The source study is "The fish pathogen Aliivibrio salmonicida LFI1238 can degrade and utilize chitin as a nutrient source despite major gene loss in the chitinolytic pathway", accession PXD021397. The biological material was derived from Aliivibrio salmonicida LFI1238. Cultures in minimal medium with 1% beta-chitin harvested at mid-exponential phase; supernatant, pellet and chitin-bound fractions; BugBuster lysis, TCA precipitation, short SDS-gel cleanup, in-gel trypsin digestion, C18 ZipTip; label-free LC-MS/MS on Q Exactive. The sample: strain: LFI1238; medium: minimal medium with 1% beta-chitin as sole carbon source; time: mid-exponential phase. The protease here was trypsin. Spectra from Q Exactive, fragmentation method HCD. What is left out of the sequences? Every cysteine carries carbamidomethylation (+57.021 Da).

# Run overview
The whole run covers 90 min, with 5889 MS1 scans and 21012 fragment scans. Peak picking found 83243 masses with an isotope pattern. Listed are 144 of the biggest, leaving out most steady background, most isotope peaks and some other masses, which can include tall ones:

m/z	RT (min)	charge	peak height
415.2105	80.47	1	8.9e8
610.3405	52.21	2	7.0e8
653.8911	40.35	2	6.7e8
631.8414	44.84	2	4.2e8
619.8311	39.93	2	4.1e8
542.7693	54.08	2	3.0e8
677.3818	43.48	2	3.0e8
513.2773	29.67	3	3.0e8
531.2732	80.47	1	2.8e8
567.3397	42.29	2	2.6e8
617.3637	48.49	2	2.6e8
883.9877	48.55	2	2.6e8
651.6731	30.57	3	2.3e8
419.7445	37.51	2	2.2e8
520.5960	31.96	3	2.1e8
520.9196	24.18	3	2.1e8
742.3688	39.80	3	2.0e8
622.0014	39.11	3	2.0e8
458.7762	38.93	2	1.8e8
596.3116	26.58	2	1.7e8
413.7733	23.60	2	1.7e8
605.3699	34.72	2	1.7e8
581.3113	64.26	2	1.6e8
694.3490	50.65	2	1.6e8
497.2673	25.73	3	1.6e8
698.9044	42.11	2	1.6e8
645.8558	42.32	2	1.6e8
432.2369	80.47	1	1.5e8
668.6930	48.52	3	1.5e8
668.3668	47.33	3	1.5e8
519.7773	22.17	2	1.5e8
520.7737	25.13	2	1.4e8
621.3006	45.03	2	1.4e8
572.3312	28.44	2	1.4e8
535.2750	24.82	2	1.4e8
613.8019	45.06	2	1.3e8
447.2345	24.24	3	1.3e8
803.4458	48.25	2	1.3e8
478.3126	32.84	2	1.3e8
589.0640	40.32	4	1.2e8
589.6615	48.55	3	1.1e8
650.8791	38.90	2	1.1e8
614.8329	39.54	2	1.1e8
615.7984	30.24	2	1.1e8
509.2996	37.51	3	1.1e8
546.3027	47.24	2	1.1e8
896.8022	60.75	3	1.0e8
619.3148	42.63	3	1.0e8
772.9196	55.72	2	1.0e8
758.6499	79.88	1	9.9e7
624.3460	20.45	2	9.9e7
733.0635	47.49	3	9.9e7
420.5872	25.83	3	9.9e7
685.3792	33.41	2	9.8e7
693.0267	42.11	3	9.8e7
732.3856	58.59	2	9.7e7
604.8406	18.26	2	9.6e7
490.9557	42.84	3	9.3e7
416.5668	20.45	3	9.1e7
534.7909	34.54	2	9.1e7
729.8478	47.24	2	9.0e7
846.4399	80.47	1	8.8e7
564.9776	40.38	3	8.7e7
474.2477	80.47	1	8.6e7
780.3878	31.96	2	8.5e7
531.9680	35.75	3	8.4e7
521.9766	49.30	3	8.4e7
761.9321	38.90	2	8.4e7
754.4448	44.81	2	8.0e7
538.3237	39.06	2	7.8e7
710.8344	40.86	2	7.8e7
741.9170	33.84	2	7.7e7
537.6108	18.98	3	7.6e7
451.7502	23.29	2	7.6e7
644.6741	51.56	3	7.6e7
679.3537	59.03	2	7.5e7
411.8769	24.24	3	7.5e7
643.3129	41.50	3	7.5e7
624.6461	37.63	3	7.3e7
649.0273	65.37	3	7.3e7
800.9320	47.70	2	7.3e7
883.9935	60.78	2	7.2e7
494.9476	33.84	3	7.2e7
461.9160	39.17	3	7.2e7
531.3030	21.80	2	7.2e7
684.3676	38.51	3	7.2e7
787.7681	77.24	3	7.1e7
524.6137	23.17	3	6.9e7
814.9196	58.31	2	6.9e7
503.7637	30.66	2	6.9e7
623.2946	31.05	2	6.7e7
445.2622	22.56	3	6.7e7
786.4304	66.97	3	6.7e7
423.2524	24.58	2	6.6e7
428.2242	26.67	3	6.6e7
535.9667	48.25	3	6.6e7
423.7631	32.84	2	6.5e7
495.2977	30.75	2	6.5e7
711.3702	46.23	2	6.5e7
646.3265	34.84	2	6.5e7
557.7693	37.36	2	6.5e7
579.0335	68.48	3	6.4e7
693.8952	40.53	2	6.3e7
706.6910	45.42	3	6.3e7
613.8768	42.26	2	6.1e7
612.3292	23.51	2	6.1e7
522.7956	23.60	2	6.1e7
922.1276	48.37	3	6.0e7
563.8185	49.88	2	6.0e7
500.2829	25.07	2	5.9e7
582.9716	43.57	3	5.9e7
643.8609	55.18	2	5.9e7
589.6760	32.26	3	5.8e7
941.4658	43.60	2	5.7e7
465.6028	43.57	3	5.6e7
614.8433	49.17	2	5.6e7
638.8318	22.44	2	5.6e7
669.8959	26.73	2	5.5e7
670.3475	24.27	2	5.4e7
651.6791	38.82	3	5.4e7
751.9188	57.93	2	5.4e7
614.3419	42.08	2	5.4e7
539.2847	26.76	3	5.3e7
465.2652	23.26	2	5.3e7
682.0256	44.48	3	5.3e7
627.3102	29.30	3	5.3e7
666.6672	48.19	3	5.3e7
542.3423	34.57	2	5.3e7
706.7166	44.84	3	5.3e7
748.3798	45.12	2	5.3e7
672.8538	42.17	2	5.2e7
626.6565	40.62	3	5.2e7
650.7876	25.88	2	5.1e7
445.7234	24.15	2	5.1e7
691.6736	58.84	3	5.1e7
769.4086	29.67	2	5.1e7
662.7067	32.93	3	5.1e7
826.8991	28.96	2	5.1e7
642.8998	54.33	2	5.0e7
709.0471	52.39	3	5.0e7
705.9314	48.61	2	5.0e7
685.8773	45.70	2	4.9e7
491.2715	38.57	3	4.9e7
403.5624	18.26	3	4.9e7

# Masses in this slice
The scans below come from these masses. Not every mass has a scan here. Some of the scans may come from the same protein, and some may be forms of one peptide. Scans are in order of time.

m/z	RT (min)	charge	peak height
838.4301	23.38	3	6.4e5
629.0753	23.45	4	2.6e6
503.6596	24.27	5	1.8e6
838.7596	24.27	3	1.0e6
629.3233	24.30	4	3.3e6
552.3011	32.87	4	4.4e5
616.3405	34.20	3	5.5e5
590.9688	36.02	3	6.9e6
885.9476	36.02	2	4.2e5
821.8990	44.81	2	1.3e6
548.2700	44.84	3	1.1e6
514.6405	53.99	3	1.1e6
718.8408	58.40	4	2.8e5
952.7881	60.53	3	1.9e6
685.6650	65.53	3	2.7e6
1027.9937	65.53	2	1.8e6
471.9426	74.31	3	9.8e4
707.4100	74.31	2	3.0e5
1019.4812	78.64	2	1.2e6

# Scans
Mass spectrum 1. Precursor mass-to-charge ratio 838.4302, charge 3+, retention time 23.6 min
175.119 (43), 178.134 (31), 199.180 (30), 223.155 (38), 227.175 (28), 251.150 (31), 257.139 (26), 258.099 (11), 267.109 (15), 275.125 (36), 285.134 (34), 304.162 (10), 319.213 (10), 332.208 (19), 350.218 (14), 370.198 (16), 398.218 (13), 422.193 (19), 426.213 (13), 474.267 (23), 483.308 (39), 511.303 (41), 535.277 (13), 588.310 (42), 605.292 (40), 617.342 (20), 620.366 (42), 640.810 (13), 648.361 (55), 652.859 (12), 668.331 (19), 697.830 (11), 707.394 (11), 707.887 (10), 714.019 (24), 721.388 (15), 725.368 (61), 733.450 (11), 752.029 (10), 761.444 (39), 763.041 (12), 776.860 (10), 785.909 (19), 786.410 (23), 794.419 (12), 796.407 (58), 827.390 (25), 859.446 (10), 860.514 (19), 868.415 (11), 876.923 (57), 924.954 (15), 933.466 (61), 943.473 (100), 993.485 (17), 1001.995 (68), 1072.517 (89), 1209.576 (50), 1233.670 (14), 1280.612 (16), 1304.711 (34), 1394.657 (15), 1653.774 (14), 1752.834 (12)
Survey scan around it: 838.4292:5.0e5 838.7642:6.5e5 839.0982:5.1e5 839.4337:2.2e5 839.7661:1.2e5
Ion assignments: 175.119 y1; 199.180 a2; 223.155 internal-HI-CO; 227.175 b2; 251.150 internal-HI; 257.139 internal-FH-CO; 267.109 internal-HE; 275.125 internal-HH; 285.134 internal-FH; 304.162 y2; 350.218 internal-HIV; 398.218 internal-LFH; 422.193 internal-FHH; 474.267 y4; 483.308 a4; 511.303 b4; 535.277 internal-LFHH; 588.310 y5; 605.292 y10^2; 617.342 b11^2; 620.366 a5; 640.810 y11^2; 648.361 b5; 652.859 b12^2; 697.830 y12^2; 714.019 y19^3; 721.388 b13^2; 725.368 y6; 733.450 a6; 761.444 b6; 763.041 y20^3; 776.860 y14^2; 785.909 b14^2; 786.410 b14^2+i; 796.407 y7; 827.390 y15^2; 859.446 b15^2; 860.514 b7; 868.415 y16-NH3^2; 876.923 y16^2; 924.954 y17-NH3^2; 933.466 y17^2; 943.473 y8; 993.485 y18-NH3^2; 1001.995 y18^2; 1072.517 y9; 1209.576 y10; 1233.670 b11; 1280.612 y11; 1304.711 b12; 1394.657 y12; 1653.774 y15; 1752.834 y16
Plausible peptides:
1. LLFHHIVTSANAHEFAHNGIER, 0.99
From: HTH-type transcriptional regulator LuxT (luxT, B6ERN7)

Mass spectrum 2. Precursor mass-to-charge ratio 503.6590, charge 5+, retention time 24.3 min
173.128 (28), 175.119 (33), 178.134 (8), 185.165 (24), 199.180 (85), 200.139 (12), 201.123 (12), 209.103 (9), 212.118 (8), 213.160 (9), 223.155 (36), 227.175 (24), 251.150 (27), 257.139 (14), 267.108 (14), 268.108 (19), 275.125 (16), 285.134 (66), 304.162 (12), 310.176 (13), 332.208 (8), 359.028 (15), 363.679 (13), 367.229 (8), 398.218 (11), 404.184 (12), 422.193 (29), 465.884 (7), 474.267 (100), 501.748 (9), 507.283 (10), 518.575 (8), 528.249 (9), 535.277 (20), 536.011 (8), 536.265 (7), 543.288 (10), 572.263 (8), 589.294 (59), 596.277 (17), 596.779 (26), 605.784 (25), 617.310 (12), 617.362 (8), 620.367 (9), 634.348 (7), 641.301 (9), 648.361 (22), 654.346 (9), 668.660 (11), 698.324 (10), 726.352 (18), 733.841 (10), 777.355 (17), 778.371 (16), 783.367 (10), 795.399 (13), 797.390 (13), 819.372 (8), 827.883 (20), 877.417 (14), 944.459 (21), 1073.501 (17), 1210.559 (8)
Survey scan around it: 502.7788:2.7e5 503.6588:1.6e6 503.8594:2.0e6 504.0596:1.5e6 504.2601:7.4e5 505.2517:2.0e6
Relative to scan 1, the neutral mass is about 0.99 Da heavier. Recurring here: that scan's b2, b5, y1, y2 and y4. Moved by the same mass: scan 1's y5 to 589.294, y6 to 726.352, y7 to 797.390, y8 to 944.459, y9 to 1073.501.
Ion assignments: 173.128 internal-VT-CO; 175.119 y1; 185.165 internal-IV-CO; 199.180 a2; 201.123 internal-VT; 209.103 internal-AH; 213.160 internal-IV; 223.155 internal-HI-CO; 227.175 b2; 251.150 internal-HI; 257.139 internal-FH-CO; 267.108 internal-HE; 275.125 internal-HH; 285.134 internal-FH; 304.162 y2; 363.679 y6^2; 398.218 internal-LFH; 422.193 internal-FHH; 465.884 y12^3; 474.267 y4; 518.575 y14^3; 528.249 y9-H2O^2; 535.277 internal-LFHH; 572.263 y5-NH3; 589.294 y5; 596.779 y10-H2O^2; 605.784 y10^2; 620.367 a5; 641.301 y11^2; 648.361 b5; 668.660 y18^3; 698.324 y12^2; 726.352 y6; 733.841 y13^2; 777.355 y14^2; 797.390 y7; 819.372 y15-NH3^2; 827.883 y15^2; 877.417 y16^2; 944.459 y8; 1073.501 y9; 1210.559 y10
Plausible peptides:
1. LLFHHIVTSANAHEFAHN(deam)GIER, 0.99
From: HTH-type transcriptional regulator LuxT (luxT, B6ERN7)

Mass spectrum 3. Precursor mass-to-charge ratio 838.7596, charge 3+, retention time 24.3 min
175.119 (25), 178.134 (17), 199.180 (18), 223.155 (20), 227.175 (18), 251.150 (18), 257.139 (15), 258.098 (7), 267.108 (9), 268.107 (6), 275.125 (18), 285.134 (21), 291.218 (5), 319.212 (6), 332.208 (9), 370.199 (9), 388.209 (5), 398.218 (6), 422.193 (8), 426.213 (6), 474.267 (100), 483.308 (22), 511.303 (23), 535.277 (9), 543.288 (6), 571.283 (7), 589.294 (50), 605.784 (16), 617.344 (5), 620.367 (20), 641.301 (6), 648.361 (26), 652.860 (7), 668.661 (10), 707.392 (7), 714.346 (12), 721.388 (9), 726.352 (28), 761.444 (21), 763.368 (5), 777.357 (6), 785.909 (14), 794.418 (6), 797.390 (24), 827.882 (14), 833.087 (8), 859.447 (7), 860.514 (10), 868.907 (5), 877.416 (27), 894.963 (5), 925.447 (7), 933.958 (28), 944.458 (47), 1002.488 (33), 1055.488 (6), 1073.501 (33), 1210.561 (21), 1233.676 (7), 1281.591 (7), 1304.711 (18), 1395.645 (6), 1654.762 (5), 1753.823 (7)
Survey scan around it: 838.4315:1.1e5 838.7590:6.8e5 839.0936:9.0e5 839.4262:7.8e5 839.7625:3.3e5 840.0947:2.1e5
The same neutral mass as scan 2, in a different charge state and at about the same time. Shared peaks include scan 2's y8, y9, y10, y10^2, y11^2, y14^2, y15^2 and y16^2.
Ion assignments: 175.119 y1; 199.180 a2; 223.155 internal-HI-CO; 227.175 b2; 251.150 internal-HI; 257.139 internal-FH-CO; 267.108 internal-HE; 275.125 internal-HH; 285.134 internal-FH; 388.209 internal-HHI; 398.218 internal-LFH; 422.193 internal-FHH; 474.267 y4; 483.308 a4; 511.303 b4; 535.277 internal-LFHH; 571.283 y5-H2O; 589.294 y5; 605.784 y10^2; 617.344 b11^2; 620.367 a5; 641.301 y11^2; 648.361 b5; 652.860 b12^2; 714.346 y19^3; 721.388 b13^2; 726.352 y6; 761.444 b6; 763.368 y20^3; 777.357 y14^2; 785.909 b14^2; 797.390 y7; 827.882 y15^2; 833.087 p-NH3^3; 859.447 b15^2; 860.514 b7; 868.907 y16-NH3^2; 877.416 y16^2; 894.963 b16^2; 925.447 y17-NH3^2; 933.958 y17^2; 944.458 y8; 1002.488 y18^2; 1055.488 y9-H2O; 1073.501 y9; 1210.561 y10; 1233.676 b11; 1281.591 y11; 1304.711 b12; 1395.645 y12; 1654.762 y15; 1753.823 y16
Plausible peptides:
1. LLFHHIVTSANAHEFAHN(deam)GIER, 0.99
From: HTH-type transcriptional regulator LuxT (luxT, B6ERN7)

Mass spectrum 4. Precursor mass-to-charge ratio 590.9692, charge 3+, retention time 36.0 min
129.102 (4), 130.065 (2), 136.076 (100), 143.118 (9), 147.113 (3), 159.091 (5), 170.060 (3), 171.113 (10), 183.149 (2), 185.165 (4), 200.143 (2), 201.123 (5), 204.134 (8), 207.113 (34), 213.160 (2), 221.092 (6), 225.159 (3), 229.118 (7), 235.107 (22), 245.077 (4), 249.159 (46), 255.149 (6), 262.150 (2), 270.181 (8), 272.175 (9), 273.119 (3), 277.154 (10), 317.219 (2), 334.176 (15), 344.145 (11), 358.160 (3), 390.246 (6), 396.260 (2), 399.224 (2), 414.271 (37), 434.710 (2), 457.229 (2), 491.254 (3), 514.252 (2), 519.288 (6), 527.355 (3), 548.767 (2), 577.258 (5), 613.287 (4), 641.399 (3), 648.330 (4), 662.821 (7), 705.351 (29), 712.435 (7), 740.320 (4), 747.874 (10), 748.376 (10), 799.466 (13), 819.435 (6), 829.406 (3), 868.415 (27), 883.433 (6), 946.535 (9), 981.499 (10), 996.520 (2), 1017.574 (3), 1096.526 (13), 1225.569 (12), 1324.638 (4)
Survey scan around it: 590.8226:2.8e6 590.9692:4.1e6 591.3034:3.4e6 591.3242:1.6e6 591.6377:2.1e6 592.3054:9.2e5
Ion assignments: 129.102 y1-H2O; 136.076 immonium Y; 143.118 internal-GL-CO; 147.113 y1; 171.113 internal-GL; 185.165 internal-LV-CO; 201.123 internal-VE-CO; 213.160 internal-LV; 221.092 internal-YG; 229.118 internal-VE; 245.077 internal-ED; 249.159 a2; 270.181 internal-GLV; 277.154 b2; 334.176 b3; 344.145 internal-VED; 358.160 internal-EDL; 390.246 y3; 399.224 internal-GLVE; 434.710 y7^2; 457.229 internal-LVED; 491.254 y8^2; 519.288 y4; 548.767 y9^2; 613.287 y10^2; 648.330 y5; 662.821 y11^2; 705.351 y6; 747.874 y13^2; 748.376 y13^2+i; 829.406 y14^2; 868.415 y7; 981.499 y8; 1096.526 y9; 1225.569 y10; 1324.638 y11
Plausible peptides:
1. LYGLVEDLYGEESRK, 0.99
From: HTH-type transcriptional regulator LuxT (luxT, B6ERN7)
Looks chimeric with: YAFSANIPLGK [z=2] - 204.134 y2; 235.107 b2; 317.219 y3; 414.271 y4; 527.355 y5; 641.399 y6; 712.435 y7; 799.466 y8; 946.535 y9; 1017.574 y10

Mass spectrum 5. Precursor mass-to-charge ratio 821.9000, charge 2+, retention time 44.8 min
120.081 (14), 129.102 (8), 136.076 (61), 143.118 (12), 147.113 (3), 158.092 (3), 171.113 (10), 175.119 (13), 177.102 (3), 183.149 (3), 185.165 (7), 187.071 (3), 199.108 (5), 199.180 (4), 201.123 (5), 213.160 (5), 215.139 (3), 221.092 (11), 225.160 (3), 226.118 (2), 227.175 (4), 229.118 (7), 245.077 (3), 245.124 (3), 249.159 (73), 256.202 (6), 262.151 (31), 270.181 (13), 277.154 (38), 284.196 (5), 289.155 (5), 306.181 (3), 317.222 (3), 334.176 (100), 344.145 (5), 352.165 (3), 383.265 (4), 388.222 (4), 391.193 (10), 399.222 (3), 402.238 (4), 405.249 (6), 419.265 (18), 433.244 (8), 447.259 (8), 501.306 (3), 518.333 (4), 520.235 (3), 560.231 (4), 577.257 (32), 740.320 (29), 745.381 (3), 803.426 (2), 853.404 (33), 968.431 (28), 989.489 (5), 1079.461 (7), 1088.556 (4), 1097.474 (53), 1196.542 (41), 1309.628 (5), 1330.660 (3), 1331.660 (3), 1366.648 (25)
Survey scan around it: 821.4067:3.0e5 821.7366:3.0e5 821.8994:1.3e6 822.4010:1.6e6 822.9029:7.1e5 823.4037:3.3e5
Compared with scan 4, this peptide measures about 128.10 Da lighter. Shared peaks include that scan's b2 and b3. Shifted by that mass: that scan's y3 to 262.151 (y2 here), y4 to 391.193 (y3 here), y5 to 520.235 (y4 here), y6 to 577.257 (y5 here), y7 to 740.320 (y6 here).
Ion assignments: 136.076 immonium Y; 143.118 internal-GL-CO; 158.092 y1-NH3; 171.113 internal-GL; 175.119 y1; 185.165 internal-LV-CO; 187.071 internal-GE; 201.123 internal-VE-CO; 213.160 internal-LV; 221.092 internal-YG; 229.118 internal-VE; 245.077 internal-ED; 245.124 y2-NH3; 249.159 a2; 262.151 y2; 270.181 internal-GLV; 277.154 b2; 306.181 a3; 334.176 b3; 344.145 internal-VED; 391.193 y3; 399.222 internal-GLVE; 419.265 a4; 433.244 internal-YGLV; 447.259 b4; 520.235 y4; 560.231 y5-NH3; 577.257 y5; 740.320 y6; 853.404 y7; 968.431 y8; 1079.461 y9-H2O; 1097.474 y9; 1196.542 y10; 1309.628 y11; 1366.648 y12
Plausible peptides:
1. LYGLVEDLYGEESR, 0.99
From: HTH-type transcriptional regulator LuxT (luxT, B6ERN7)

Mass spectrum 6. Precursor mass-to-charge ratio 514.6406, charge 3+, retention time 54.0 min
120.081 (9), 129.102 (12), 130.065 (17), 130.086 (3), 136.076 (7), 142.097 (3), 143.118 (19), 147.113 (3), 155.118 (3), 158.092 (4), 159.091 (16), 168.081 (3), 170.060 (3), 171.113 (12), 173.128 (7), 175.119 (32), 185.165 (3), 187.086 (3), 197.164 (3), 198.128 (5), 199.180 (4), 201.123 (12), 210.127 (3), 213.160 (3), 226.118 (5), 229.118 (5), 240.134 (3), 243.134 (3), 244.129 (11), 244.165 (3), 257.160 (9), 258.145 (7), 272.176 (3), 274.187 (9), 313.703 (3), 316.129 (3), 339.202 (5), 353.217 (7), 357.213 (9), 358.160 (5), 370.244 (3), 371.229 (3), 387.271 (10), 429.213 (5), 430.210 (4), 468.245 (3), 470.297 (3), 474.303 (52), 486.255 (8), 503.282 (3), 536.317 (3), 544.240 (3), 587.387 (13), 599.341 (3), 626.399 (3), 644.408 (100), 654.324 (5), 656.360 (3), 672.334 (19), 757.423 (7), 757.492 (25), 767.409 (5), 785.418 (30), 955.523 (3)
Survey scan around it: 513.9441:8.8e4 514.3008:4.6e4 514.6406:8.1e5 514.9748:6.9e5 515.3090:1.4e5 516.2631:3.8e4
Ion assignments: 143.118 internal-IG-CO; 158.092 y1-NH3; 159.091 immonium W; 171.113 internal-IG; 173.128 internal-LS-CO; 175.119 y1; 185.165 internal-LV-CO; 201.123 internal-LS; 213.160 internal-LV; 226.118 b2-H2O; 229.118 internal-DL; 240.134 internal-GLS-H2O; 243.134 internal-LE; 244.129 b2; 257.160 y2-NH3; 258.145 internal-GLS; 274.187 y2; 313.703 y6-H2O^2; 316.129 internal-EW; 339.202 b3-H2O; 357.213 b3; 358.160 internal-DLE; 370.244 y3-NH3; 371.229 internal-IGLS; 387.271 y3; 429.213 internal-LEW; 468.245 b4-H2O; 474.303 y4; 486.255 b4; 544.240 internal-DLEW; 587.387 y5; 626.399 y6-H2O; 644.408 y6; 654.324 b5-H2O; 672.334 b5; 757.423 a6; 757.492 y7; 767.409 b6-H2O; 785.418 b6; 955.523 b8
Plausible peptides:
1. KDLEWLIGLSLVR, 0.99
From: HTH-type transcriptional regulator LuxT (luxT, B6ERN7)

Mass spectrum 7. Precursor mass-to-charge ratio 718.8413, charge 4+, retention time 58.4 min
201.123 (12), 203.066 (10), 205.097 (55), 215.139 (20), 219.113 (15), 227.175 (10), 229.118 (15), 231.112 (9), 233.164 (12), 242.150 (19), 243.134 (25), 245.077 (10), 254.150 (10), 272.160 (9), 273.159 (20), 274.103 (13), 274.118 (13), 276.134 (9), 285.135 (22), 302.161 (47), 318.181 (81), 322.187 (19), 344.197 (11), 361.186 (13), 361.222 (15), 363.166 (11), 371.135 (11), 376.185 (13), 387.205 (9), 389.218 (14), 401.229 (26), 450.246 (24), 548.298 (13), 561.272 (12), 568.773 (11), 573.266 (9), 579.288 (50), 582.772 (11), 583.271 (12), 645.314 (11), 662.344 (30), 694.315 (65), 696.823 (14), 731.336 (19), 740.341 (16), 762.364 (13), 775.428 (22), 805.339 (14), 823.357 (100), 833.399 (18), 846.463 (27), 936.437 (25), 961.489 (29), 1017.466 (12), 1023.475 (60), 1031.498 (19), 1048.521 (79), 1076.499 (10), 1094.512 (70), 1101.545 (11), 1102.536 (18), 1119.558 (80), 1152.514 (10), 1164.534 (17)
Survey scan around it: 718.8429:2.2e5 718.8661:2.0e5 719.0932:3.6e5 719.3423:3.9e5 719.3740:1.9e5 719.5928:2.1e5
Ion assignments: 215.139 a2; 243.134 b2; 254.150 internal-IAS-H2O; 272.160 internal-IAS; 322.187 y2; 376.185 internal-FID; 387.205 internal-SWI; 450.246 y3; 561.272 y4-H2O; 579.288 y4; 582.772 b10^2; 583.271 b10^2+i; 694.315 y5; 696.823 b12^2; 731.336 b13-H2O^2; 740.341 b13^2; 823.357 y6; 936.437 y7; 1017.466 b9; 1023.475 y8; 1076.499 y9-H2O; 1094.512 y9; 1164.534 b10
Plausible peptides:
1. LEM(ox)QGDKQAFIDSWIASLEDEQFR, 0.99
From: HTH-type transcriptional regulator LuxT (luxT, B6ERN7)

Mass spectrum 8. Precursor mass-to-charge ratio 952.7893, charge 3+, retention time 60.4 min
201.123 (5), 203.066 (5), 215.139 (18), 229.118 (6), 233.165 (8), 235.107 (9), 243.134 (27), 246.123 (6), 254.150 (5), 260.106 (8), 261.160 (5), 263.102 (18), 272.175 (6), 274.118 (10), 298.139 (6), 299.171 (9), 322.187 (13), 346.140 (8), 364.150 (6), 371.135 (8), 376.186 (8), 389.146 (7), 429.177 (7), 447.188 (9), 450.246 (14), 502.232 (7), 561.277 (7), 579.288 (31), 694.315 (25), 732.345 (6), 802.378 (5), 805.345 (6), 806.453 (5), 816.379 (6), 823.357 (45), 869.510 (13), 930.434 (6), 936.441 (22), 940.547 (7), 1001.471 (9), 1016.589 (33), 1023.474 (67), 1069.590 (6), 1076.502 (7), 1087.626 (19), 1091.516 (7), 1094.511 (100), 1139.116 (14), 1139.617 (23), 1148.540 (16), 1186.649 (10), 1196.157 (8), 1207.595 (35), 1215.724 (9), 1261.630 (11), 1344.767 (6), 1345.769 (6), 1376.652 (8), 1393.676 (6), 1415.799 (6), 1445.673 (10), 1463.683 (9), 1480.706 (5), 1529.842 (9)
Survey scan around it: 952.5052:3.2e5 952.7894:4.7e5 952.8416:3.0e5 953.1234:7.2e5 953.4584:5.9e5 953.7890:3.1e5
Against scan 7, this peptide measures about 15.99 Da lighter. Recurring here: that scan's y2, y3, y4, y5, y6, y7, y8 and y9. Shifted by that mass, divided by the ion's charge: that scan's b9 to 1001.471, b10 to 1148.540, b13^2 to 732.345.
Ion assignments: 201.123 internal-SL; 203.066 internal-DS; 215.139 a2; 229.118 internal-ID; 233.165 internal-FI-CO; 243.134 b2; 246.123 internal-SW-CO; 260.106 internal-MQ; 261.160 internal-FI; 274.118 internal-SW; 322.187 y2; 371.135 internal-EMQ-H2O; 376.186 internal-FID; 389.146 internal-EMQ; 450.246 y3; 502.232 b4; 561.277 y4-H2O; 579.288 y4; 694.315 y5; 732.345 b13^2; 802.378 b7; 805.345 y6-H2O; 816.379 b14-H2O^2; 823.357 y6; 930.434 b8; 936.441 y7; 1001.471 b9; 1023.474 y8; 1076.502 y9-H2O; 1094.511 y9; 1148.540 b10; 1207.595 y10; 1261.630 b11; 1376.652 b12; 1393.676 y11; 1445.673 b13-H2O; 1463.683 b13; 1480.706 y12
Plausible peptides:
1. LEMQGDKQAFIDSWIASLEDEQFR, 0.99
From: HTH-type transcriptional regulator LuxT (luxT, B6ERN7)

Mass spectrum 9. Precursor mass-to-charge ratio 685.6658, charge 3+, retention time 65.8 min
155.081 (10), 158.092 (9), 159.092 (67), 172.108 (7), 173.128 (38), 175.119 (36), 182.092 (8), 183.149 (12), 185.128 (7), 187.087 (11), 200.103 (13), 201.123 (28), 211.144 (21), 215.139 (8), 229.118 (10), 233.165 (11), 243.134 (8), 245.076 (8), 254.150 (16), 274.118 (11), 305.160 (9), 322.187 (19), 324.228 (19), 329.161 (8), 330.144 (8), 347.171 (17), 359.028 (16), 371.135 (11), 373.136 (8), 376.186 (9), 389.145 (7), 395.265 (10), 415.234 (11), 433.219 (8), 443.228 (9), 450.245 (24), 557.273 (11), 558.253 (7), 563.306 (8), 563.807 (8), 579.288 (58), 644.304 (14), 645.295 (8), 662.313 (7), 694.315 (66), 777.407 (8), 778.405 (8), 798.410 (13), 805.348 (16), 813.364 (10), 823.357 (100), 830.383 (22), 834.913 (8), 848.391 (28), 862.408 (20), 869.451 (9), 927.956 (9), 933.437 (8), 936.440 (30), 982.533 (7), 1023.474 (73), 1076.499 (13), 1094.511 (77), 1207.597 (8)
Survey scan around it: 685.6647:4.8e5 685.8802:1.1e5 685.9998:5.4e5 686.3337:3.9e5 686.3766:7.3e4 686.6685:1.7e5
Against scan 8, the neutral mass is about 801.37 Da lighter. Recurring here: that scan's y3, y4, y5, y6, y7, y8, y9 and y10. Moved by the same mass: scan 8's b9 to 200.103 (b2 here), b10 to 347.171 (b3 here), b13 to 662.313 (b6 here).
Ion assignments: 158.092 y1-NH3; 159.092 immonium W; 172.108 a2; 173.128 internal-SL-CO; 175.119 y1; 182.092 b2-H2O; 185.128 internal-IA; 200.103 b2; 201.123 internal-SL; 215.139 internal-LE-CO; 229.118 internal-ID; 243.134 internal-LE; 245.076 internal-ED; 274.118 internal-SW; 305.160 y2-NH3; 322.187 y2; 329.161 b3-H2O; 330.144 b3-NH3; 347.171 b3; 371.135 internal-DSW-H2O; 373.136 internal-DEQ; 376.186 internal-FID; 389.145 internal-DSW; 433.219 y3-NH3; 443.228 b4-NH3; 450.245 y3; 557.273 b5-H2O; 558.253 b5-NH3; 579.288 y4; 644.304 b6-H2O; 662.313 b6; 694.315 y5; 805.348 y6-H2O; 823.357 y6; 830.383 b7-H2O; 848.391 b7; 936.440 y7; 1023.474 y8; 1076.499 y9-H2O; 1094.511 y9; 1207.597 y10
Plausible peptides:
1. QAFIDSWIASLEDEQFR, 0.99
From: HTH-type transcriptional regulator LuxT (luxT, B6ERN7)

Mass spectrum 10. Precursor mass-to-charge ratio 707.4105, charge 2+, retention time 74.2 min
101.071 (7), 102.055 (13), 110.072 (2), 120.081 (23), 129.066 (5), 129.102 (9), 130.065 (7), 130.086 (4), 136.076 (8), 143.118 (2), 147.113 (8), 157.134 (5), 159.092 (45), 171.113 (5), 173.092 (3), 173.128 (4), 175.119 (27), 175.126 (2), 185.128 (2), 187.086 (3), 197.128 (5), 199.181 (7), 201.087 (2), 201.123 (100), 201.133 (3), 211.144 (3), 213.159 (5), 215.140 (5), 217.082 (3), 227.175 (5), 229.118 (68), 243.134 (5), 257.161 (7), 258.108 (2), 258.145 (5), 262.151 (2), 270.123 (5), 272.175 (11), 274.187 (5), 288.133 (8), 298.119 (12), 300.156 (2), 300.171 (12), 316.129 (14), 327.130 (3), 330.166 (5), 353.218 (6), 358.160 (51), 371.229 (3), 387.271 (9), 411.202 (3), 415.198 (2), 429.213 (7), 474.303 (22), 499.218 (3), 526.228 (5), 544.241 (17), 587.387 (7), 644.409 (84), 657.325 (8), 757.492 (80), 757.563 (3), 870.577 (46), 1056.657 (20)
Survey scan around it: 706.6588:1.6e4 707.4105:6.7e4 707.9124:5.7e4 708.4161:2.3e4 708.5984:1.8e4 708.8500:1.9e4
Against scan 6, this peptide measures about 128.09 Da lighter. Recurring here: scan 6's y1, y2, y3, y4, y5, y6 and y7. Moved by the same mass: scan 6's b3 to 229.118 (b2 here), b4 to 358.160 (b3 here), b5 to 544.241 (b4 here), b6 to 657.325 (b5 here).
Ion assignments: 102.055 immonium E; 143.118 internal-IG-CO; 159.092 immonium W; 171.113 internal-IG; 175.119 y1; 199.181 internal-LI-CO; 201.123 a2; 213.159 internal-LV; 215.140 internal-LE-CO; 227.175 internal-LI; 229.118 b2; 243.134 internal-LE; 257.161 y2-NH3; 258.145 internal-GLS; 272.175 internal-WL-CO; 274.187 y2; 288.133 internal-EW-CO; 298.119 internal-EW-H2O; 300.171 internal-WL; 316.129 internal-EW; 330.166 a3; 358.160 b3; 371.229 internal-IGLS; 387.271 y3; 411.202 internal-LEW-H2O; 429.213 internal-LEW; 474.303 y4; 526.228 b4-H2O; 544.241 b4; 587.387 y5; 644.409 y6; 657.325 b5; 757.492 y7; 870.577 y8; 1056.657 y9
Plausible peptides:
1. DLEWLIGLSLVR, 0.99
From: HTH-type transcriptional regulator LuxT (luxT, B6ERN7)

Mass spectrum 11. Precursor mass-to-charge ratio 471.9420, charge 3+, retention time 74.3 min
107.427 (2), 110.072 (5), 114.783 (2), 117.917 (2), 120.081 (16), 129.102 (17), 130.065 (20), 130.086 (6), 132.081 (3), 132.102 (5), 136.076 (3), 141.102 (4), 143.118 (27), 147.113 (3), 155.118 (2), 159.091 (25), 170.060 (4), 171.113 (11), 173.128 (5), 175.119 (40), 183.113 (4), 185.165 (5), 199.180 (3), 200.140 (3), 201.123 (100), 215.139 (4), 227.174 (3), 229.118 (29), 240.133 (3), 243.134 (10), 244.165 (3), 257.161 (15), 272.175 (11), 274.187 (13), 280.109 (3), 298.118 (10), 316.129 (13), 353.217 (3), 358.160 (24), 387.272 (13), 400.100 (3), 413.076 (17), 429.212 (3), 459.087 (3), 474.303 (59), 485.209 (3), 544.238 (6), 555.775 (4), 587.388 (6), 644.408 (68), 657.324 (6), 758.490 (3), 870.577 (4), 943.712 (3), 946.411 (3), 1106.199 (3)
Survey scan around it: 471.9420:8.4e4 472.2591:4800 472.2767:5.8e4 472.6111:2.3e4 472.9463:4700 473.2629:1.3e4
The same neutral mass as scan 10, at another charge and at about the same time. The peaks in common include scan 10's b5, y1, y2, y3, y4, y5, y6 and y8.
Ion assignments: 143.118 internal-IG-CO; 159.091 immonium W; 171.113 internal-IG; 175.119 y1; 199.180 internal-LI-CO; 201.123 a2; 215.139 internal-LE-CO; 227.174 internal-LI; 229.118 b2; 243.134 internal-LE; 257.161 y2-NH3; 274.187 y2; 298.118 internal-EW-H2O; 316.129 internal-EW; 358.160 b3; 387.272 y3; 429.212 internal-LEW; 474.303 y4; 544.238 b4; 587.388 y5; 644.408 y6; 657.324 b5; 870.577 y8
Plausible peptides:
1. DLEWLIGLSLVR, 0.99
From: HTH-type transcriptional regulator LuxT (luxT, B6ERN7)

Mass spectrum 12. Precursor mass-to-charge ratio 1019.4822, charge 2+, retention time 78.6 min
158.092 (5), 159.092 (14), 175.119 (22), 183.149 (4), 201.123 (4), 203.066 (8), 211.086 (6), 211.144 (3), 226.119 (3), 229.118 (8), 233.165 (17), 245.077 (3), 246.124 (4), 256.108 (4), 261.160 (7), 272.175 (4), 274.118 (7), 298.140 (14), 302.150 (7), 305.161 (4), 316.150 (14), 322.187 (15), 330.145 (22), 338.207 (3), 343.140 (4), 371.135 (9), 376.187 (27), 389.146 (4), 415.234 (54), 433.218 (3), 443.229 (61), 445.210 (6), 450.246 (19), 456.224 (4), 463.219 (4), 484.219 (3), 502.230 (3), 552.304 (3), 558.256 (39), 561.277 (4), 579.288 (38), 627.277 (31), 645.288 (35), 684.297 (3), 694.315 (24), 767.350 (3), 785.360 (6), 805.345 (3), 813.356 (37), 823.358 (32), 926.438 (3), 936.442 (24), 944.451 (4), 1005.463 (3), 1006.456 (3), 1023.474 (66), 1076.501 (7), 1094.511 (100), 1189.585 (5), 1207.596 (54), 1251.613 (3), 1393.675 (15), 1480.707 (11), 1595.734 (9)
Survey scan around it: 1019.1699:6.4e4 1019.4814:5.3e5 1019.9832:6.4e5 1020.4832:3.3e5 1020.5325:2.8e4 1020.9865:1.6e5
Relative to scan 9, this peptide measures about 17.03 Da lighter. The peaks in common include scan 9's y3, y4, y5, y6, y7, y8, y9 and y10. Shifted by that mass: that scan's b3 to 330.145, b6 to 645.288.
Ion assignments: 158.092 y1-NH3; 159.092 immonium W; 175.119 y1; 201.123 internal-SL; 203.066 internal-DS; 229.118 internal-ID; 233.165 internal-FI-CO; 245.077 internal-ED; 246.124 internal-SW-CO; 256.108 internal-SW-H2O; 261.160 internal-FI; 274.118 internal-SW; 298.140 internal-IDS-H2O; 302.150 a3; 305.161 y2-NH3; 316.150 internal-IDS; 322.187 y2; 330.145 b3; 371.135 internal-DSW-H2O; 376.187 internal-FID; 389.146 internal-DSW; 415.234 a4; 433.218 y3-NH3; 443.229 b4; 450.246 y3; 463.219 internal-FIDS; 502.230 internal-IDSW; 558.256 b5; 561.277 y4-H2O; 579.288 y4; 627.277 b6-H2O; 645.288 b6; 694.315 y5; 805.345 y6-H2O; 813.356 b7-H2O; 823.358 y6; 926.438 b8-H2O; 936.442 y7; 944.451 b8; 1005.463 y8-H2O; 1006.456 y8-NH3; 1023.474 y8; 1076.501 y9-H2O; 1094.511 y9; 1189.585 y10-H2O; 1207.596 y10; 1393.675 y11; 1480.707 y12; 1595.734 y13
Plausible peptides:
1. (pyro)-QAFIDSWIASLEDEQFR, 0.99
From: HTH-type transcriptional regulator LuxT (luxT, B6ERN7)

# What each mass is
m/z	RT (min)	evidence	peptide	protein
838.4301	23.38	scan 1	LLFHHIVTSANAHEFAHNGIER	luxT
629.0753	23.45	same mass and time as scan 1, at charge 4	LLFHHIVTSANAHEFAHNGIER	luxT
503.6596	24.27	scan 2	LLFHHIVTSANAHEFAHN(deam)GIER	luxT
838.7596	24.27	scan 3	LLFHHIVTSANAHEFAHN(deam)GIER	luxT
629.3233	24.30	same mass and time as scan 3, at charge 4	LLFHHIVTSANAHEFAHN(deam)GIER	luxT
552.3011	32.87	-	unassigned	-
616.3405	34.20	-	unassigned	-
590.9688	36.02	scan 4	LYGLVEDLYGEESRK	luxT
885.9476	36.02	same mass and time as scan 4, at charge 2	LYGLVEDLYGEESRK	luxT
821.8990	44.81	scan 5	LYGLVEDLYGEESR	luxT
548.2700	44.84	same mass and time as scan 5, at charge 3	LYGLVEDLYGEESR	luxT
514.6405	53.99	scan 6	KDLEWLIGLSLVR	luxT
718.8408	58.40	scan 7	LEM(ox)QGDKQAFIDSWIASLEDEQFR	luxT
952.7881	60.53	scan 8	LEMQGDKQAFIDSWIASLEDEQFR	luxT
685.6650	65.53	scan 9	QAFIDSWIASLEDEQFR	luxT
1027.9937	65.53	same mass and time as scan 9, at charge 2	QAFIDSWIASLEDEQFR	luxT
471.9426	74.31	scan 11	DLEWLIGLSLVR	luxT
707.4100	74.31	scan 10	DLEWLIGLSLVR	luxT
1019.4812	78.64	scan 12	(pyro)-QAFIDSWIASLEDEQFR	luxT

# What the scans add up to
- Scans 1, 2, 3, 4, 5, 6, 7, 8, 9, 10, 11 and 12: 7 peptides of HTH-type transcriptional regulator LuxT (luxT, B6ERN7). These scans cover residues 74-97 and 102-150 of its 153 residues.